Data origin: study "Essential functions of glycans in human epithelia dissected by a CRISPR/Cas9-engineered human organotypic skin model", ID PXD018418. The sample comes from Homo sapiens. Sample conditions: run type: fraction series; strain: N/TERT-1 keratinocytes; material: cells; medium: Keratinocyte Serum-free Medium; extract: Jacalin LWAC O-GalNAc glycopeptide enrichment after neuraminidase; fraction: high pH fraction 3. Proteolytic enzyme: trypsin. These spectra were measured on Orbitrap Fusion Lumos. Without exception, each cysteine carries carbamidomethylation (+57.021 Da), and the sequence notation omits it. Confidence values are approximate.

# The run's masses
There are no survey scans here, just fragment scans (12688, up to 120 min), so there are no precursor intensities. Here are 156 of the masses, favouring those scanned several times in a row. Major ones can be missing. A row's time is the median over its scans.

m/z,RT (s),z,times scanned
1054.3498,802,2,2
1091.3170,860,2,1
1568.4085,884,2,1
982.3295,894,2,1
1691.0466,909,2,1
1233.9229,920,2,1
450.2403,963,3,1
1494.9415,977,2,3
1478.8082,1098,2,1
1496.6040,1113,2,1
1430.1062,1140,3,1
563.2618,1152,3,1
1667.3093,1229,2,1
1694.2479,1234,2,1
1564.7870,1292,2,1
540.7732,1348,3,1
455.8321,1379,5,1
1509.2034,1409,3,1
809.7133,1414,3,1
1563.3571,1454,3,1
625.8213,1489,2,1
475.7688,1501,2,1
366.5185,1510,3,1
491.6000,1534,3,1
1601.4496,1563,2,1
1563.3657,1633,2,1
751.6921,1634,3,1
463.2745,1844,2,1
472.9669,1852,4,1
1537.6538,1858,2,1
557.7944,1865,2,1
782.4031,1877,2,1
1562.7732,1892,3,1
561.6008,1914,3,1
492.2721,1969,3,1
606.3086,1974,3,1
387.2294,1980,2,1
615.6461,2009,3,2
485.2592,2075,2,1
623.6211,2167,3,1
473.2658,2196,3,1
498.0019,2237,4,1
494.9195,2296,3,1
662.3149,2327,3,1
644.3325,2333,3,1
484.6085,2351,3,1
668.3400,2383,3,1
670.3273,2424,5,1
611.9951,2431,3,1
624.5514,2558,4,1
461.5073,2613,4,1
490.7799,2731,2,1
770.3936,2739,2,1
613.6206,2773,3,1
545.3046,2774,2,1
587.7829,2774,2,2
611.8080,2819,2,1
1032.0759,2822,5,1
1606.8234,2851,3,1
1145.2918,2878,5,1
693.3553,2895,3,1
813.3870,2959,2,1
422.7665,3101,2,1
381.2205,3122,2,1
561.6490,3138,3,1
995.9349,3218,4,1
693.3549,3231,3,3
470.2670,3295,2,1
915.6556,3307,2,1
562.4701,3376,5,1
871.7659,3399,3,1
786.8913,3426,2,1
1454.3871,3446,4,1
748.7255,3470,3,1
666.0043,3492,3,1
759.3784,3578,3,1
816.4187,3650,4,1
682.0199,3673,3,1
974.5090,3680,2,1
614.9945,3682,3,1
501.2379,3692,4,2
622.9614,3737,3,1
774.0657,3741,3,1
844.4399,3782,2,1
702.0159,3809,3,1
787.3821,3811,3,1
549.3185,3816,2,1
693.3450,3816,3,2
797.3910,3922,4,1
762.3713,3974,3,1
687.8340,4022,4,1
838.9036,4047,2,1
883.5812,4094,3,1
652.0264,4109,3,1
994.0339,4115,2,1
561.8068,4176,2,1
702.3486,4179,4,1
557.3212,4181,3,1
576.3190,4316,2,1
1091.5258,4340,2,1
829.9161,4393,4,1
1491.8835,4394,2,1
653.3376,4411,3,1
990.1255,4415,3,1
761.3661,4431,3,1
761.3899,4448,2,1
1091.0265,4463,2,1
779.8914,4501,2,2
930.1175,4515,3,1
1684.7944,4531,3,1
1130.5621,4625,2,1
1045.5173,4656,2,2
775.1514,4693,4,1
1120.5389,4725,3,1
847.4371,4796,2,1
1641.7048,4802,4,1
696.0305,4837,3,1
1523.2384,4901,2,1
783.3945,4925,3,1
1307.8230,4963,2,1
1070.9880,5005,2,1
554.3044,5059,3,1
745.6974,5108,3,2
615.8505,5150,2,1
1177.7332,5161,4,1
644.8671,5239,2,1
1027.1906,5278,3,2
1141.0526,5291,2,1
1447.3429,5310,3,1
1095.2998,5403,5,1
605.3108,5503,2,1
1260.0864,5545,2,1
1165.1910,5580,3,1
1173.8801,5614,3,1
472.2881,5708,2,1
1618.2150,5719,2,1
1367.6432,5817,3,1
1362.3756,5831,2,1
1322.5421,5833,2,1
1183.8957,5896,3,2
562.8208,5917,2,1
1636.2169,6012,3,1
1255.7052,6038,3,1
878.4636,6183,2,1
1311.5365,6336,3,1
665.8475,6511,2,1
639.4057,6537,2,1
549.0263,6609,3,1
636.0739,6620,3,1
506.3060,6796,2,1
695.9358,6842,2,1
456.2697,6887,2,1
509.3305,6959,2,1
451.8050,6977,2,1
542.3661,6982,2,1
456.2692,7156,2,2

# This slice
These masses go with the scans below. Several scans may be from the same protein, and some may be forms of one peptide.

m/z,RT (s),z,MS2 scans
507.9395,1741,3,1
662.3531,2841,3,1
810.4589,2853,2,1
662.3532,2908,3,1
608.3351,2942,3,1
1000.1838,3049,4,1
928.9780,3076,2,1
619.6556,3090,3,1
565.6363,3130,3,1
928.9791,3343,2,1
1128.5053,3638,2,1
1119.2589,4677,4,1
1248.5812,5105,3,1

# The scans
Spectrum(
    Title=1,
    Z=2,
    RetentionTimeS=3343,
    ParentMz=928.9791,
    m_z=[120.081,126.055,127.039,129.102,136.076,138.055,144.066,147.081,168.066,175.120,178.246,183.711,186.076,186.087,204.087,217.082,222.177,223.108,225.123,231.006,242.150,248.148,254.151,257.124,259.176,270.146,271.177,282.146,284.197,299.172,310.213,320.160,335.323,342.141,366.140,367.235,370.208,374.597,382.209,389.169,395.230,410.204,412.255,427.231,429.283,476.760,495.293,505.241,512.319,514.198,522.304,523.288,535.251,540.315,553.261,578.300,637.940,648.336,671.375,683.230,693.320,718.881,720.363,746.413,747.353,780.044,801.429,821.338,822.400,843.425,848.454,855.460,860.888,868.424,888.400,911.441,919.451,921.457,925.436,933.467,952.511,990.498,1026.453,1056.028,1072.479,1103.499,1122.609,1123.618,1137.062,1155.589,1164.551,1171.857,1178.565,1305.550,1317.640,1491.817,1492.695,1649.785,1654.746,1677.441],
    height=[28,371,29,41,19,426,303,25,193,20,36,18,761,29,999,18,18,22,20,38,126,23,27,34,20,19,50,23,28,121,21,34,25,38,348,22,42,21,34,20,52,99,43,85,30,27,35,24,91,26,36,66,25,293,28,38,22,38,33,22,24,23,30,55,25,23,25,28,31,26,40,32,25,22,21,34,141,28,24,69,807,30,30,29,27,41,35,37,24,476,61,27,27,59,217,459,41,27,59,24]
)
Assigned peaks: 671.375 = y7, 855.460 = y9 +PS, 952.511 = y10 +P, 476.760 = y10^2+, 1122.609 = y12 +GI, 242.150 = b2 +LQ, 370.208 = b3 +Q, 427.231 = b4 +G, 540.315 = b5 +I, 129.102 = y1-18, 225.123 = b2-17, 410.204 = b4-17, 522.304 = b5-18, 523.288 = b5-17, 512.319 = a5, 138.055 = HexNAc fragment, 144.066 = HexNAc fragment, 168.066 = HexNAc-2H2O, 186.076 = HexNAc-H2O, 204.087 = HexNAc, 366.140 = HexHexNAc, 746.413 = Y0^2+, 1491.817 = Y0, 186.087 = QG internal, 257.124 = QQ internal, 282.146 = PPS internal, 299.172 = QGI internal, 395.230 = IPPS internal, 1123.618 = y12 isotope
Candidate: LQQGIPPS(O-HexNAc1Hex1)GPAGELK
Match probability: 90%
Source protein: Nucleobindin-2 (NUCB2, P80303)

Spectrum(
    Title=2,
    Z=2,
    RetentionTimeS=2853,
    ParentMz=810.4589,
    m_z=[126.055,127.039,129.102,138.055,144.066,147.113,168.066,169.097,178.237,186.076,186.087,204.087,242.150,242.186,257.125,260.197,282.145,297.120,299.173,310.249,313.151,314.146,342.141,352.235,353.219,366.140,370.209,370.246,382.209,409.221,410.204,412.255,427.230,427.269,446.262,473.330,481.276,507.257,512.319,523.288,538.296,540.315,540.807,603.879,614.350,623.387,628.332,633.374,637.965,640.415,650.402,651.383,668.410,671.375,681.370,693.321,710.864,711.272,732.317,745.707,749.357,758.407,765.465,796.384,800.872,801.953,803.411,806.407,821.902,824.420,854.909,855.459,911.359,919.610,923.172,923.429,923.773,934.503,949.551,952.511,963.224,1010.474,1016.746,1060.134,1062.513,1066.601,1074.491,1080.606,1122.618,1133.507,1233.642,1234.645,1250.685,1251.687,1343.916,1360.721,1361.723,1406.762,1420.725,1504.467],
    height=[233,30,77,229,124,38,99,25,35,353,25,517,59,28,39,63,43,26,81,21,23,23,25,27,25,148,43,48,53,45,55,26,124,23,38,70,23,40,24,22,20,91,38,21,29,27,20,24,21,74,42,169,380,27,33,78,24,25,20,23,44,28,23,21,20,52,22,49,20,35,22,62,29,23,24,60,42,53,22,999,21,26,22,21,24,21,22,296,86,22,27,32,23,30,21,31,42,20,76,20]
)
Assigned peaks: 147.113 = y1 +K, 260.197 = y2 +L, 446.262 = y4 +GE, 614.350 = y6 +PA, 671.375 = y7 +G, 758.407 = y8 +S, 855.459 = y9 +P, 952.511 = y10 +P, 1122.618 = y12 +GI, 1250.685 = y13 +Q, 242.186 = b2 +KL, 370.246 = b3 +Q, 668.410 = b6 +QGI, 765.465 = b7 +P, 949.551 = b9 +PS, 1360.721 = b14, 129.102 = y1-18, 934.503 = y10-18, 1233.642 = y13-17, 352.235 = b3-18, 353.219 = b3-17, 481.276 = b4-17, 538.296 = b5-17, 650.402 = b6-18, 651.383 = b6-17, 640.415 = a6, 801.953 = prec-17^2+, 282.145 = PPS internal, 299.173 = QGI internal, 313.151 = SGPA internal, 314.146 = QQG internal, 370.209 = LQQ internal, 410.204 = PSGPA internal, 427.230 = LQQG internal, 507.257 = PPSGPA internal, 1234.645 = y13-17 isotope, 1251.687 = y13 isotope, 1361.723 = b14 isotope
Candidate: KLQQGIPPSGPAGELK
Match probability: 99%
Source protein: Nucleobindin-2 (NUCB2, P80303)

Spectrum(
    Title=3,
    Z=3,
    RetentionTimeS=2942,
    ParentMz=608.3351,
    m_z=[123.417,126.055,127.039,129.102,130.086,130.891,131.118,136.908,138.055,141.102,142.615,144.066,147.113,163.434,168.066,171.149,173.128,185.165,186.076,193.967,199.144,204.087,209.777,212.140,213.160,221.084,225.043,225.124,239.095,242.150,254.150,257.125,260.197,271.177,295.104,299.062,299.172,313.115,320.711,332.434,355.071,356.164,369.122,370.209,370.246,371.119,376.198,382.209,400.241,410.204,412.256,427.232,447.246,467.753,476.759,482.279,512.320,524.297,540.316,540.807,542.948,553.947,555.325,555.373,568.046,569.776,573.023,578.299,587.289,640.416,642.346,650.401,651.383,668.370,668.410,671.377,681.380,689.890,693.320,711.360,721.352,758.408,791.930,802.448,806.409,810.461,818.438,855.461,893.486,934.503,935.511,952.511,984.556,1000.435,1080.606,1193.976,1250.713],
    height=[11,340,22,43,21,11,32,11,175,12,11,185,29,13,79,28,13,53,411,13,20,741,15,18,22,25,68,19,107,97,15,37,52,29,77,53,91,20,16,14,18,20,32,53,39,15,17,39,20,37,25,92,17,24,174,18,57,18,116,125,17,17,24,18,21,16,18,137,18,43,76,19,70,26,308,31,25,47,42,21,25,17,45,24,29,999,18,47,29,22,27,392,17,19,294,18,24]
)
Assigned peaks: 147.113 = y1 +K, 260.197 = y2 +L, 671.377 = y7, 758.408 = y8 +S, 855.461 = y9 +P, 952.511 = y10 +P, 476.759 = y10^2+, 370.246 = b3 +KLQ, 555.325 = b5 +QG, 668.410 = b6 +I, 129.102 = y1-18, 130.086 = y1-17, 934.503 = y10-18, 467.753 = y10-18^2+, 524.297 = y11-18^2+, 650.401 = b6-18, 651.383 = b6-17, 640.416 = a6, 138.055 = HexNAc fragment, 144.066 = HexNAc fragment, 168.066 = HexNAc-2H2O, 186.076 = HexNAc-H2O, 204.087 = HexNAc, 810.461 = Y0^2+, 242.150 = LQ internal, 257.125 = QQ internal, 299.172 = QGI internal, 370.209 = LQQ internal, 410.204 = PSGPA internal, 427.232 = LQQG internal
Candidate: KLQQGIPPS(O-HexNAc1)GPAGELK
Match probability: 90%
Source protein: Nucleobindin-2 (NUCB2, P80303)

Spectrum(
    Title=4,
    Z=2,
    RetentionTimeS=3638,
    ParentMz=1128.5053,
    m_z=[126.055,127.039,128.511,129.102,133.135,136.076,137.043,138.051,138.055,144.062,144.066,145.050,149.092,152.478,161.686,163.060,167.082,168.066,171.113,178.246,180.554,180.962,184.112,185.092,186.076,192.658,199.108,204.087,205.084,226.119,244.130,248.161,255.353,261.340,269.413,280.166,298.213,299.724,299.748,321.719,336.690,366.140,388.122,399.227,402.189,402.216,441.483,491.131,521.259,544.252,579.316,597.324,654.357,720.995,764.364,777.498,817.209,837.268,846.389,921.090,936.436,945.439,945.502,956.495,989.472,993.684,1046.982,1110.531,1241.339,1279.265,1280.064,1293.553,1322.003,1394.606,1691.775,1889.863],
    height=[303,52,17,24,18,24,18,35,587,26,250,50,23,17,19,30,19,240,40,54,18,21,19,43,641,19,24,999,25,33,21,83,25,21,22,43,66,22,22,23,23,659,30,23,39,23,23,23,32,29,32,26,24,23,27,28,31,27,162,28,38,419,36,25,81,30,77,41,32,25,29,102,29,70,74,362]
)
Assigned peaks: 248.161 = y2 +TK, 521.259 = y5 +ASD, 764.364 = y7 +GW, 989.472 = y9 +PQ, 1293.553 = y12 +GSC, 1394.606 = y13 +T, 1691.775 = y16 +PSL, 846.389 = y16^2+, 1889.863 = y18 +PT, 945.439 = y18^2+, 129.102 = y1-18, 936.436 = y18-18^2+, 399.227 = TPSL internal, 597.324 = PTPSLT internal
Candidate: PGPDPTPSLTGSCPQGWASDTK
Match probability: 85%
Alternatives: other (15%)
Source protein: C-type mannose receptor 2 (MRC2, Q9UBG0)

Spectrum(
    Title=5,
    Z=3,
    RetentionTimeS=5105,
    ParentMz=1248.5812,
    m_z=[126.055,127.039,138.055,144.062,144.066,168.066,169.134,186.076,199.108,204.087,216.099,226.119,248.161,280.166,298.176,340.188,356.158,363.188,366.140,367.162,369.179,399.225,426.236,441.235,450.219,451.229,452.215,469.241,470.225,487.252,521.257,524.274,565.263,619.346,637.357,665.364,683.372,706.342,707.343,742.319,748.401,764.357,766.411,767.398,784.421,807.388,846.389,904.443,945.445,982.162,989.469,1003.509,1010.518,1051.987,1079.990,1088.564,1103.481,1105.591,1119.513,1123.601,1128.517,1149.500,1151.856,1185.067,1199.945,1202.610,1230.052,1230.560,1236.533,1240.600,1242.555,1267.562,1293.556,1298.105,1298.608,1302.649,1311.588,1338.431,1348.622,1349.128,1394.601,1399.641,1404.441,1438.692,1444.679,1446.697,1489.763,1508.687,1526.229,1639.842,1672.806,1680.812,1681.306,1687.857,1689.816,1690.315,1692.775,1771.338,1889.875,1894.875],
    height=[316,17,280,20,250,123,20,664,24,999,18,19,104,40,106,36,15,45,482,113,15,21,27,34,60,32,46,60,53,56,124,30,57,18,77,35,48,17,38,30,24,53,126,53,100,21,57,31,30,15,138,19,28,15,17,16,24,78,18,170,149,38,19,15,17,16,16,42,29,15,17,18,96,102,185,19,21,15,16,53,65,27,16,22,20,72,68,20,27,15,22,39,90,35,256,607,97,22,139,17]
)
Assigned peaks: 248.161 = y2 +TK, 363.188 = y3 +D, 450.219 = y4 +S, 521.257 = y5 +A, 707.343 = y6 +W, 764.357 = y7 +G, 989.469 = y9 +PQ, 1149.500 = y10 +C, 1236.533 = y11 +S, 1293.556 = y12 +G, 1394.601 = y13 +T, 846.389 = y16^2+ +PSL, 1889.875 = y18 +PT, 945.445 = y18^2+, 1079.990 = y21^2+ +GPD, 1128.517 = y22^2+ +P, 1185.067 = y23^2+ +L, 1298.105 = y25^2+ +PE, 1348.622 = y26^2+ +T, 1446.697 = y28^2+ +PV, 216.099 = b2 +QS, 487.252 = b5 +LGT, 683.372 = b7 +PV, 784.421 = b8 +T, 1010.518 = b10 +PE, 1123.601 = b11 +L, 1489.763 = b15, 1687.857 = b17 +PT, 1119.513 = y22-18^2+, 369.179 = b4-17, 469.241 = b5-18, 470.225 = b5-17, 665.364 = b7-18, 766.411 = b8-18, 767.398 = b8-17, 1105.591 = b11-18, 138.055 = HexNAc fragment, 144.066 = HexNAc fragment, 168.066 = HexNAc-2H2O, 186.076 = HexNAc-H2O, 204.087 = HexNAc, 366.140 = HexHexNAc, 1689.816 = Y0^2+, 199.108 = TP internal, 226.119 = PQ internal, 280.166 = TPV-18 internal, 298.176 = TPV internal, 340.188 = PEL internal, 367.162 = PGPD internal, 399.225 = TPVT internal, 441.235 = TPEL internal, 524.274 = PVTPE internal, 565.263 = PGPDPT internal, 637.357 = PVTPEL internal, 1298.608 = y25^2+ isotope, 1690.315 = Y0^2+ isotope
Candidate: QSLGTPVTPELPGPDPTPSLTGSCPQGWASDTK, carrying O-linked sugar of composition HexNAc1Hex1 (+365.132 Da) at an undetermined site
Match probability: 90%
Source protein: C-type mannose receptor 2 (MRC2, Q9UBG0)

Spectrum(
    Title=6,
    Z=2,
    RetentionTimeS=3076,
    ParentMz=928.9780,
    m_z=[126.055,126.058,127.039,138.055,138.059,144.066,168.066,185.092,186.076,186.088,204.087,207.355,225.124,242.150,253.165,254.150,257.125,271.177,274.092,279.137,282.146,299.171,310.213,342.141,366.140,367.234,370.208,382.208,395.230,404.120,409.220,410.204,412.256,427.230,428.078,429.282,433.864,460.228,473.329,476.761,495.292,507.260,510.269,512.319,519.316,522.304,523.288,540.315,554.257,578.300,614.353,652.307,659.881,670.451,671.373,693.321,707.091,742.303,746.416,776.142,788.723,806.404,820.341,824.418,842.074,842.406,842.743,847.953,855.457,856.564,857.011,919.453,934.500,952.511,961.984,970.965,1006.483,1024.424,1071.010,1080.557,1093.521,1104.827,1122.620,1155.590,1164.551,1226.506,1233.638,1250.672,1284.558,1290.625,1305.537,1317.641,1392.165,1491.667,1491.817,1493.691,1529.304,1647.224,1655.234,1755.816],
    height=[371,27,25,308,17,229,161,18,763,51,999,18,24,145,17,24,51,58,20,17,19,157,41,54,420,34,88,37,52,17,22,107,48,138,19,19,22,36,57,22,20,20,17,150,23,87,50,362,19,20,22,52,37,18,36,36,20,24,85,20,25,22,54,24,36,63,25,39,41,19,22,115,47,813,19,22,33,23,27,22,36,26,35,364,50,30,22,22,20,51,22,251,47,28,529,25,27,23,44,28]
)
Assigned peaks: 614.353 = y6, 671.373 = y7 +G, 855.457 = y9 +PS, 952.511 = y10 +P, 476.761 = y10^2+, 1122.620 = y12 +GI, 1250.672 = y13 +Q, 242.150 = b2 +LQ, 370.208 = b3 +Q, 427.230 = b4 +G, 540.315 = b5 +I, 934.500 = y10-18, 1233.638 = y13-17, 225.124 = b2-17, 409.220 = b4-18, 410.204 = b4-17, 522.304 = b5-18, 523.288 = b5-17, 512.319 = a5, 138.055 = HexNAc fragment, 144.066 = HexNAc fragment, 168.066 = HexNAc-2H2O, 186.076 = HexNAc-H2O, 204.087 = HexNAc, 366.140 = HexHexNAc, 746.416 = Y0^2+, 847.953 = Y1^2+, 1491.817 = Y0, 185.092 = PS internal, 186.088 = QG internal, 257.125 = QQ internal, 282.146 = PPS internal, 299.171 = QGI internal, 395.230 = IPPS internal, 507.260 = PPSGPA internal
Candidate: LQQGIPPS(O-HexNAc1Hex1)GPAGELK
Match probability: 90%
Source protein: Nucleobindin-2 (NUCB2, P80303)

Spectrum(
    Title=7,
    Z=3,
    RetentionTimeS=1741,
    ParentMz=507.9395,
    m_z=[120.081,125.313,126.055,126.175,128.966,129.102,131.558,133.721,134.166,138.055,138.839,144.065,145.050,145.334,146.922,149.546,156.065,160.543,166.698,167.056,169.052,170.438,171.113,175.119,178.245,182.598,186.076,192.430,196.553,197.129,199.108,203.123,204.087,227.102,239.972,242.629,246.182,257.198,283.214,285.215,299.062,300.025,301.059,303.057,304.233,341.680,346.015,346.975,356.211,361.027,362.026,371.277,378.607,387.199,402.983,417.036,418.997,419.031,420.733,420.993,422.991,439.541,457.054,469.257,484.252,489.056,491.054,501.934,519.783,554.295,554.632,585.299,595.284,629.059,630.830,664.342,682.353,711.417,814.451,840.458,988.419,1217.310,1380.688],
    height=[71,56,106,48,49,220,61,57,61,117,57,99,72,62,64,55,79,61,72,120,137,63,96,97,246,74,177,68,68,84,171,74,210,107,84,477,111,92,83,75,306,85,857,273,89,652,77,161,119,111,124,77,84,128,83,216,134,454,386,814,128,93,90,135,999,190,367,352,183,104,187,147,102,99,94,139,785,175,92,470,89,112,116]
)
Assigned peaks: 175.119 = y1 +R, 387.199 = y3 +PD, 484.252 = y4 +P, 242.629 = y4^2+, 585.299 = y5 +T, 682.353 = y6 +P, 341.680 = y6^2+, 257.198 = b2 +KK, 129.102 = b2^2+, 711.417 = b7, 356.211 = b7^2+, 840.458 = b8 +E, 420.733 = b8^2+, 469.257 = b9^2+ +P, 519.783 = b10^2+ +T, 664.342 = y6-18, 501.934 = prec-18^3+
Candidate: KKPNATAEPTPPDR
Match probability: 99%
Source protein: C-type mannose receptor 2 (MRC2, Q9UBG0)

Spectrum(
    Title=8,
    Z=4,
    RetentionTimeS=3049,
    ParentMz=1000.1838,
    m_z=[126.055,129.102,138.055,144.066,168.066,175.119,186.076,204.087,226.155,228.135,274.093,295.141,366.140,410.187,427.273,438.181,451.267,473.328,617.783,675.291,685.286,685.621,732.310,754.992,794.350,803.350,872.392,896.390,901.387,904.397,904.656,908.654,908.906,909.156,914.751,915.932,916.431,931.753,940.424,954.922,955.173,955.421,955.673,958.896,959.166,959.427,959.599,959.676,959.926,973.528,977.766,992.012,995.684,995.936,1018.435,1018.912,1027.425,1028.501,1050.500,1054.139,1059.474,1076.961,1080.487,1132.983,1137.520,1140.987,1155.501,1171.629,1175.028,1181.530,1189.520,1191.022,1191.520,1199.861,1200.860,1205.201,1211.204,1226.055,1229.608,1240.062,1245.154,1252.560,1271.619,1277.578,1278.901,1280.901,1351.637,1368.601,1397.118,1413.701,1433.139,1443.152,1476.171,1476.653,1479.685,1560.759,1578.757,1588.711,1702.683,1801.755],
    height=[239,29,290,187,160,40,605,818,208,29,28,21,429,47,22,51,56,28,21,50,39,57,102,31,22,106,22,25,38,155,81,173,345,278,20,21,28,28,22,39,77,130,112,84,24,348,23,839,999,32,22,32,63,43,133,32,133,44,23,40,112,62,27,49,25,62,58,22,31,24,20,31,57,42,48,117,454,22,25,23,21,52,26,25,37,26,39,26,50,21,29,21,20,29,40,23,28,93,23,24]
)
Assigned peaks: 175.119 = y1 +R, 675.291 = y5, 732.310 = y6 +G, 803.350 = y7 +A, 904.397 = y8 +T, 1018.435 = y9 +N, 1155.501 = y10 +H, 1702.683 = y14, 1801.755 = y15 +V, 901.387 = y15^2+, 958.896 = y16^2+ +D, 1027.425 = y17^2+ +H, 685.286 = y17^3+, 1076.961 = y18^2+ +V, 1140.987 = y19^2+ +Q, 1226.055 = y21^2+ +AV, 1368.601 = y24^2+ +PST, 1397.118 = y25^2+ +G, 931.753 = y25^3+, 955.421 = y26^3+ +A, 1476.171 = y27^2+ +S, 1588.711 = y30^2+ +PGA, 1059.474 = y30^3+, 916.431 = b19^2+, 872.392 = b25^3+, 1479.685 = b29^2+, 1018.912 = y17-17^2+, 1181.530 = y20-18^2+, 138.055 = HexNAc fragment, 144.066 = HexNAc fragment, 168.066 = HexNAc-2H2O, 186.076 = HexNAc-H2O, 204.087 = HexNAc, 366.140 = HexHexNAc, 908.906 = Y0^4+, 959.676 = Y1^4+, 226.155 = PK internal, 228.135 = VQ internal, 451.267 = PKPGA internal, 685.621 = y17^3+ isotope, 909.156 = Y0^4+ isotope, 959.926 = Y1^4+ isotope
Candidate: CAPKPGASAGPSTAVQVHDVCVCQHNTAGPNCER plus O-linked sugar of composition HexNAc1Hex1 (+365.132 Da), site not determined
Match probability: 90%
Source protein: Laminin subunit beta-3 (LAMB3, Q13751)

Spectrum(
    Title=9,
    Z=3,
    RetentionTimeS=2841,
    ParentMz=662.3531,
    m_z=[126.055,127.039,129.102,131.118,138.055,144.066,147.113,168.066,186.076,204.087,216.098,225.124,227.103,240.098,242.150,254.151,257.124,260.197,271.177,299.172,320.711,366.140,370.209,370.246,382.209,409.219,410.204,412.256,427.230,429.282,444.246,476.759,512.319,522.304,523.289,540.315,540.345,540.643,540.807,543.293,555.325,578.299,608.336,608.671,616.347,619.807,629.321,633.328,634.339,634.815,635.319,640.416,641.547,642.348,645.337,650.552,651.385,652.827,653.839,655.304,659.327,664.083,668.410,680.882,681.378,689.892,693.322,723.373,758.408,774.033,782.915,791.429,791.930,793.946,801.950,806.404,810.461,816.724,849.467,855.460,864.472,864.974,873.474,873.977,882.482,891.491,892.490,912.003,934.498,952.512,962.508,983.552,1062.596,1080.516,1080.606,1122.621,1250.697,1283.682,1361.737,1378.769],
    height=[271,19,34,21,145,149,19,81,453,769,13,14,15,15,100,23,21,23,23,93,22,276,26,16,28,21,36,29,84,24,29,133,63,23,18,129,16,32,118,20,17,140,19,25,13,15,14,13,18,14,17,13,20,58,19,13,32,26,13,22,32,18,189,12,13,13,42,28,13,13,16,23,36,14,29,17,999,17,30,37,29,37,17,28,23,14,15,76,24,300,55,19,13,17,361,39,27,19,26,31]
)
Assigned peaks: 147.113 = y1 +K, 260.197 = y2 +L, 758.408 = y8, 855.460 = y9 +P, 952.512 = y10 +P, 476.759 = y10^2+, 1122.621 = y12 +GI, 370.246 = b3 +KLQ, 555.325 = b5 +QG, 668.410 = b6 +I, 616.347 = b13^2+, 129.102 = y1-18, 934.498 = y10-18, 651.385 = b6-17, 640.416 = a6, 138.055 = HexNAc fragment, 144.066 = HexNAc fragment, 168.066 = HexNAc-2H2O, 186.076 = HexNAc-H2O, 204.087 = HexNAc, 366.140 = HexHexNAc, 540.643 = Y0^3+, 608.336 = Y1^3+, 810.461 = Y0^2+, 912.003 = Y1^2+, 242.150 = LQ internal, 257.124 = QQ internal, 299.172 = QGI internal, 370.209 = LQQ internal, 410.204 = PSGPA internal, 427.230 = LQQG internal, 608.671 = Y1^3+ isotope
Candidate: KLQQGIPPS(O-HexNAc1Hex1)GPAGELK
Match probability: 90%
Source protein: Nucleobindin-2 (NUCB2, P80303)

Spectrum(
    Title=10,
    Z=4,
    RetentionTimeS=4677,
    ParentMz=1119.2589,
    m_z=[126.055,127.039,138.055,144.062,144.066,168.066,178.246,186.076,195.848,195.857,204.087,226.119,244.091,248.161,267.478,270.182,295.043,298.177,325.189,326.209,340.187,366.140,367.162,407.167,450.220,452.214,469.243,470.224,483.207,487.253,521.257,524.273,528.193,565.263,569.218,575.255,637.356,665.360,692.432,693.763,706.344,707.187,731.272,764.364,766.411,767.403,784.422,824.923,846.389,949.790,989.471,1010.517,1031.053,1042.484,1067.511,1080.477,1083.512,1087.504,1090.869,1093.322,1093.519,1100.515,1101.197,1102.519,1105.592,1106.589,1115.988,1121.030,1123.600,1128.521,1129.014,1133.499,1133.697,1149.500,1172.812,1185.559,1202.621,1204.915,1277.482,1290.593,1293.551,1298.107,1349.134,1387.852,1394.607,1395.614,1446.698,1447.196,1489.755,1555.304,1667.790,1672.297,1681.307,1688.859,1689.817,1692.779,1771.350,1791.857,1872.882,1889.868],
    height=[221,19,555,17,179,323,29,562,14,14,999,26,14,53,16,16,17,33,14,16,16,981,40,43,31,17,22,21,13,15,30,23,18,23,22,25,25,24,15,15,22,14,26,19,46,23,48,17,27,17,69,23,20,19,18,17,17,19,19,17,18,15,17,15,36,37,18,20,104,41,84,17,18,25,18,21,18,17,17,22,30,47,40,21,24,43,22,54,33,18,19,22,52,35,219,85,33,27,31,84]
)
Assigned peaks: 248.161 = y2 +TK, 450.220 = y4 +SD, 521.257 = y5 +A, 764.364 = y7 +GW, 989.471 = y9 +PQ, 1149.500 = y10 +C, 575.255 = y10^2+, 1293.551 = y12 +GS, 1394.607 = y13 +T, 846.389 = y16^2+ +PSL, 1889.868 = y18 +PT, 1128.521 = y22^2+, 1298.107 = y25^2+ +PEL, 1446.698 = y28^2+ +PVT, 487.253 = b5, 784.422 = b8 +PVT, 1010.517 = b10 +PE, 1123.600 = b11 +L, 1489.755 = b15, 1042.484 = y20-18^2+, 469.243 = b5-18, 470.224 = b5-17, 665.360 = b7-18, 766.411 = b8-18, 1105.592 = b11-18, 138.055 = HexNAc fragment, 144.066 = HexNAc fragment, 168.066 = HexNAc-2H2O, 186.076 = HexNAc-H2O, 204.087 = HexNAc, 366.140 = HexHexNAc, 528.193 = Hex2HexNAc, 1689.817 = Y0^2+, 226.119 = PQ internal, 298.177 = TPV internal, 340.187 = PEL internal, 367.162 = PGPD internal, 524.273 = PVTPE internal, 565.263 = PGPDPT internal, 637.356 = PVTPEL internal, 1106.589 = b11-18 isotope, 1129.014 = y22^2+ isotope, 1447.196 = y28^2+ isotope
Candidate: QSLGTPVTPELPGPDPTPSLTGSCPQGWASDTK, carrying O-linked sugar of composition HexNAc3Hex3 (+1095.397 Da) at an undetermined site
Match probability: 90%
Source protein: C-type mannose receptor 2 (MRC2, Q9UBG0)

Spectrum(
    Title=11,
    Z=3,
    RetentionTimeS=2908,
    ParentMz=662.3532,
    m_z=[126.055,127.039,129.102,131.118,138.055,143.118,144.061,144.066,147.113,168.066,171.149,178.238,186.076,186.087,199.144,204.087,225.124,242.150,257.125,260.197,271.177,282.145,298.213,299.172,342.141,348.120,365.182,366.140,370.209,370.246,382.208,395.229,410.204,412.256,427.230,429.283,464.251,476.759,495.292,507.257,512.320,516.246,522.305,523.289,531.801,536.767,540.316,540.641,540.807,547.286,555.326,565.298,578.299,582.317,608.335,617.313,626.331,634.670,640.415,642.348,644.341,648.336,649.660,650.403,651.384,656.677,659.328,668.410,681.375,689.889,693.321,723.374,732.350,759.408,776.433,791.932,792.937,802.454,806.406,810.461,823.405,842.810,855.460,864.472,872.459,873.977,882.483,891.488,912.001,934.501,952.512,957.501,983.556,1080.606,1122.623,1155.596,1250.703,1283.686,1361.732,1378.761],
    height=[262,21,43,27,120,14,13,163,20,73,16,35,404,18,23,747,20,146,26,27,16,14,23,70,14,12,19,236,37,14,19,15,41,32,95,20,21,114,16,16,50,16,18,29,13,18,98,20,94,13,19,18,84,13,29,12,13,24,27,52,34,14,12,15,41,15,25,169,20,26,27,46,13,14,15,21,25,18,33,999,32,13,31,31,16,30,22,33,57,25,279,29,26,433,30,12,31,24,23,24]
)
Assigned peaks: 147.113 = y1 +K, 260.197 = y2 +L, 855.460 = y9, 952.512 = y10 +P, 476.759 = y10^2+, 1122.623 = y12 +GI, 370.246 = b3 +KLQ, 555.326 = b5 +QG, 668.410 = b6 +I, 129.102 = y1-18, 934.501 = y10-18, 650.403 = b6-18, 651.384 = b6-17, 640.415 = a6, 138.055 = HexNAc fragment, 144.066 = HexNAc fragment, 168.066 = HexNAc-2H2O, 186.076 = HexNAc-H2O, 204.087 = HexNAc, 366.140 = HexHexNAc, 540.641 = Y0^3+, 608.335 = Y1^3+, 810.461 = Y0^2+, 912.001 = Y1^2+, 186.087 = QG internal, 242.150 = LQ internal, 257.125 = QQ internal, 282.145 = PPS internal, 299.172 = QGI internal, 370.209 = LQQ internal, 395.229 = IPPS internal, 410.204 = PSGPA internal, 427.230 = LQQG internal, 507.257 = PPSGPA internal
Candidate: KLQQGIPPS(O-HexNAc1Hex1)GPAGELK
Match probability: 90%
Source protein: Nucleobindin-2 (NUCB2, P80303)

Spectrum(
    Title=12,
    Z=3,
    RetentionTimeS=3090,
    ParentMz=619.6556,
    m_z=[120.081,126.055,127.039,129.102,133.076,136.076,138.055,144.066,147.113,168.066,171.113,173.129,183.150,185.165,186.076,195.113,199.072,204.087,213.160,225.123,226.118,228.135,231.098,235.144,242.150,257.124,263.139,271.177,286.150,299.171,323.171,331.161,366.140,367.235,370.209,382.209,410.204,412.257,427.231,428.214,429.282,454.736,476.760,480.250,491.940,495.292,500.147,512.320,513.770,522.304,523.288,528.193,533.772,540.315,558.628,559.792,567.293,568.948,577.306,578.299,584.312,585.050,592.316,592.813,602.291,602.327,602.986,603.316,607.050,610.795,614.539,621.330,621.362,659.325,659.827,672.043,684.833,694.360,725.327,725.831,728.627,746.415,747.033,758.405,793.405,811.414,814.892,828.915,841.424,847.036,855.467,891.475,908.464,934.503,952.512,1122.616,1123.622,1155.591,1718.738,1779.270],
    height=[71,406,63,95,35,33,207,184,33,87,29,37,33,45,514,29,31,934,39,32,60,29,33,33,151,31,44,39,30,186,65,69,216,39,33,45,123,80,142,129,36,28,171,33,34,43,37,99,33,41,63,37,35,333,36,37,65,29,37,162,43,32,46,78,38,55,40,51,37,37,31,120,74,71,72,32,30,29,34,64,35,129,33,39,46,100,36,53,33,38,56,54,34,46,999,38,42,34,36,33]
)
Assigned peaks: 147.113 = y1 +K, 758.405 = y8, 952.512 = y10 +PP, 476.760 = y10^2+, 1122.616 = y12 +GI, 242.150 = b2 +LQ, 370.209 = b3 +Q, 427.231 = b4 +G, 540.315 = b5 +I, 129.102 = y1-18, 934.503 = y10-18, 225.123 = b2-17, 410.204 = b4-17, 522.304 = b5-18, 523.288 = b5-17, 512.320 = a5, 138.055 = HexNAc fragment, 144.066 = HexNAc fragment, 168.066 = HexNAc-2H2O, 186.076 = HexNAc-H2O, 204.087 = HexNAc, 366.140 = HexHexNAc, 746.415 = Y0^2+, 171.113 = GI internal, 195.113 = PP internal, 226.118 = GPA internal, 257.124 = QQ internal, 299.171 = QGI internal, 1123.622 = y12 isotope
Candidate: LQQGIPPS(O-HexNAc1Hex1)GPAGELK
Match probability: 90%
Source protein: Nucleobindin-2 (NUCB2, P80303)

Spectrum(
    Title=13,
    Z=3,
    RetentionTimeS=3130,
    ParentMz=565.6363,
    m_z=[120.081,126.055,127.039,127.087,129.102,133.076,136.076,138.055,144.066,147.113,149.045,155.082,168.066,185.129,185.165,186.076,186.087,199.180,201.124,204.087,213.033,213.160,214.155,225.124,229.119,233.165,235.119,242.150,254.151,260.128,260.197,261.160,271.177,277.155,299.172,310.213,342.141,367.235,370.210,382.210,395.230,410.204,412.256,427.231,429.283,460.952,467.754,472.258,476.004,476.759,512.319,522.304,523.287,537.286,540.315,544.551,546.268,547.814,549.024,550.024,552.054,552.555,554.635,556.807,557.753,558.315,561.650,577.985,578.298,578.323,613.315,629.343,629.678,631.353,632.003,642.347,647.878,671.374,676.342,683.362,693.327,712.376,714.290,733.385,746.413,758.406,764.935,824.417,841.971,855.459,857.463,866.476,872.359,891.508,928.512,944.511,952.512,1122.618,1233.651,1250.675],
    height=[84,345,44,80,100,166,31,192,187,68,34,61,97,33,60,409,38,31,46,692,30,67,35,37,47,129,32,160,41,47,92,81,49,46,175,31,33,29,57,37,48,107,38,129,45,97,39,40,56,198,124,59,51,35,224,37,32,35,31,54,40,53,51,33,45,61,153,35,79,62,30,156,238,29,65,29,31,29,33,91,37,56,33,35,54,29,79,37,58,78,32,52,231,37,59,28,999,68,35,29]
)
Assigned peaks: 147.113 = y1 +K, 260.197 = y2 +L, 671.374 = y7, 758.406 = y8 +S, 855.459 = y9 +P, 952.512 = y10 +P, 476.759 = y10^2+, 1122.618 = y12 +GI, 1250.675 = y13 +Q, 242.150 = b2 +LQ, 370.210 = b3 +Q, 427.231 = b4 +G, 540.315 = b5 +I, 129.102 = y1-18, 467.754 = y10-18^2+, 1233.651 = y13-17, 225.124 = b2-17, 410.204 = b4-17, 522.304 = b5-18, 523.287 = b5-17, 214.155 = a2, 512.319 = a5, 138.055 = HexNAc fragment, 144.066 = HexNAc fragment, 168.066 = HexNAc-2H2O, 186.076 = HexNAc-H2O, 204.087 = HexNAc, 746.413 = Y0^2+, 127.087 = GP-28 internal, 155.082 = GP internal, 186.087 = QG internal, 299.172 = QGI internal, 395.230 = IPPS internal
Candidate: LQQGIPPS(O-HexNAc1)GPAGELK
Match probability: 90%
Source protein: Nucleobindin-2 (NUCB2, P80303)

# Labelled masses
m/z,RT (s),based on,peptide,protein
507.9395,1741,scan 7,KKPNATAEPTPPDR,MRC2
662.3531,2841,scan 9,KLQQGIPPS(O-HexNAc1Hex1)GPAGELK,NUCB2
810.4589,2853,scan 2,KLQQGIPPSGPAGELK,NUCB2
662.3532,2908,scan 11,KLQQGIPPS(O-HexNAc1Hex1)GPAGELK,NUCB2
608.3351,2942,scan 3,KLQQGIPPS(O-HexNAc1)GPAGELK,NUCB2
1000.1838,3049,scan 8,"CAPKPGASAGPSTAVQVHDVCVCQHNTAGPNCER plus O-linked sugar of composition HexNAc1Hex1 (+365.132 Da), site not determined",LAMB3
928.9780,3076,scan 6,LQQGIPPS(O-HexNAc1Hex1)GPAGELK,NUCB2
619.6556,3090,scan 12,LQQGIPPS(O-HexNAc1Hex1)GPAGELK,NUCB2
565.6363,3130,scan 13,LQQGIPPS(O-HexNAc1)GPAGELK,NUCB2
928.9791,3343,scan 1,LQQGIPPS(O-HexNAc1Hex1)GPAGELK,NUCB2
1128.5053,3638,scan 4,PGPDPTPSLTGSCPQGWASDTK,MRC2
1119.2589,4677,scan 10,QSLGTPVTPELPGPDPTPSLTGSCPQGWASDTK with O-linked sugar of composition HexNAc3Hex3 (+1095.397 Da) (unlocalised),MRC2
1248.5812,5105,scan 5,"QSLGTPVTPELPGPDPTPSLTGSCPQGWASDTK, carrying O-linked sugar of composition HexNAc1Hex1 (+365.132 Da) at an undetermined site",MRC2

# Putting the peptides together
- Scans 1, 2, 3, 6, 9, 11, 12 and 13: 2 peptides of Nucleobindin-2 (NUCB2, P80303). These scans cover residues 400-415 of its 420 residues.
- Scans 4, 5, 7 and 10: 3 peptides of C-type mannose receptor 2 (MRC2, Q9UBG0). These scans cover residues 361-374 and 646-678 of its 1479 residues.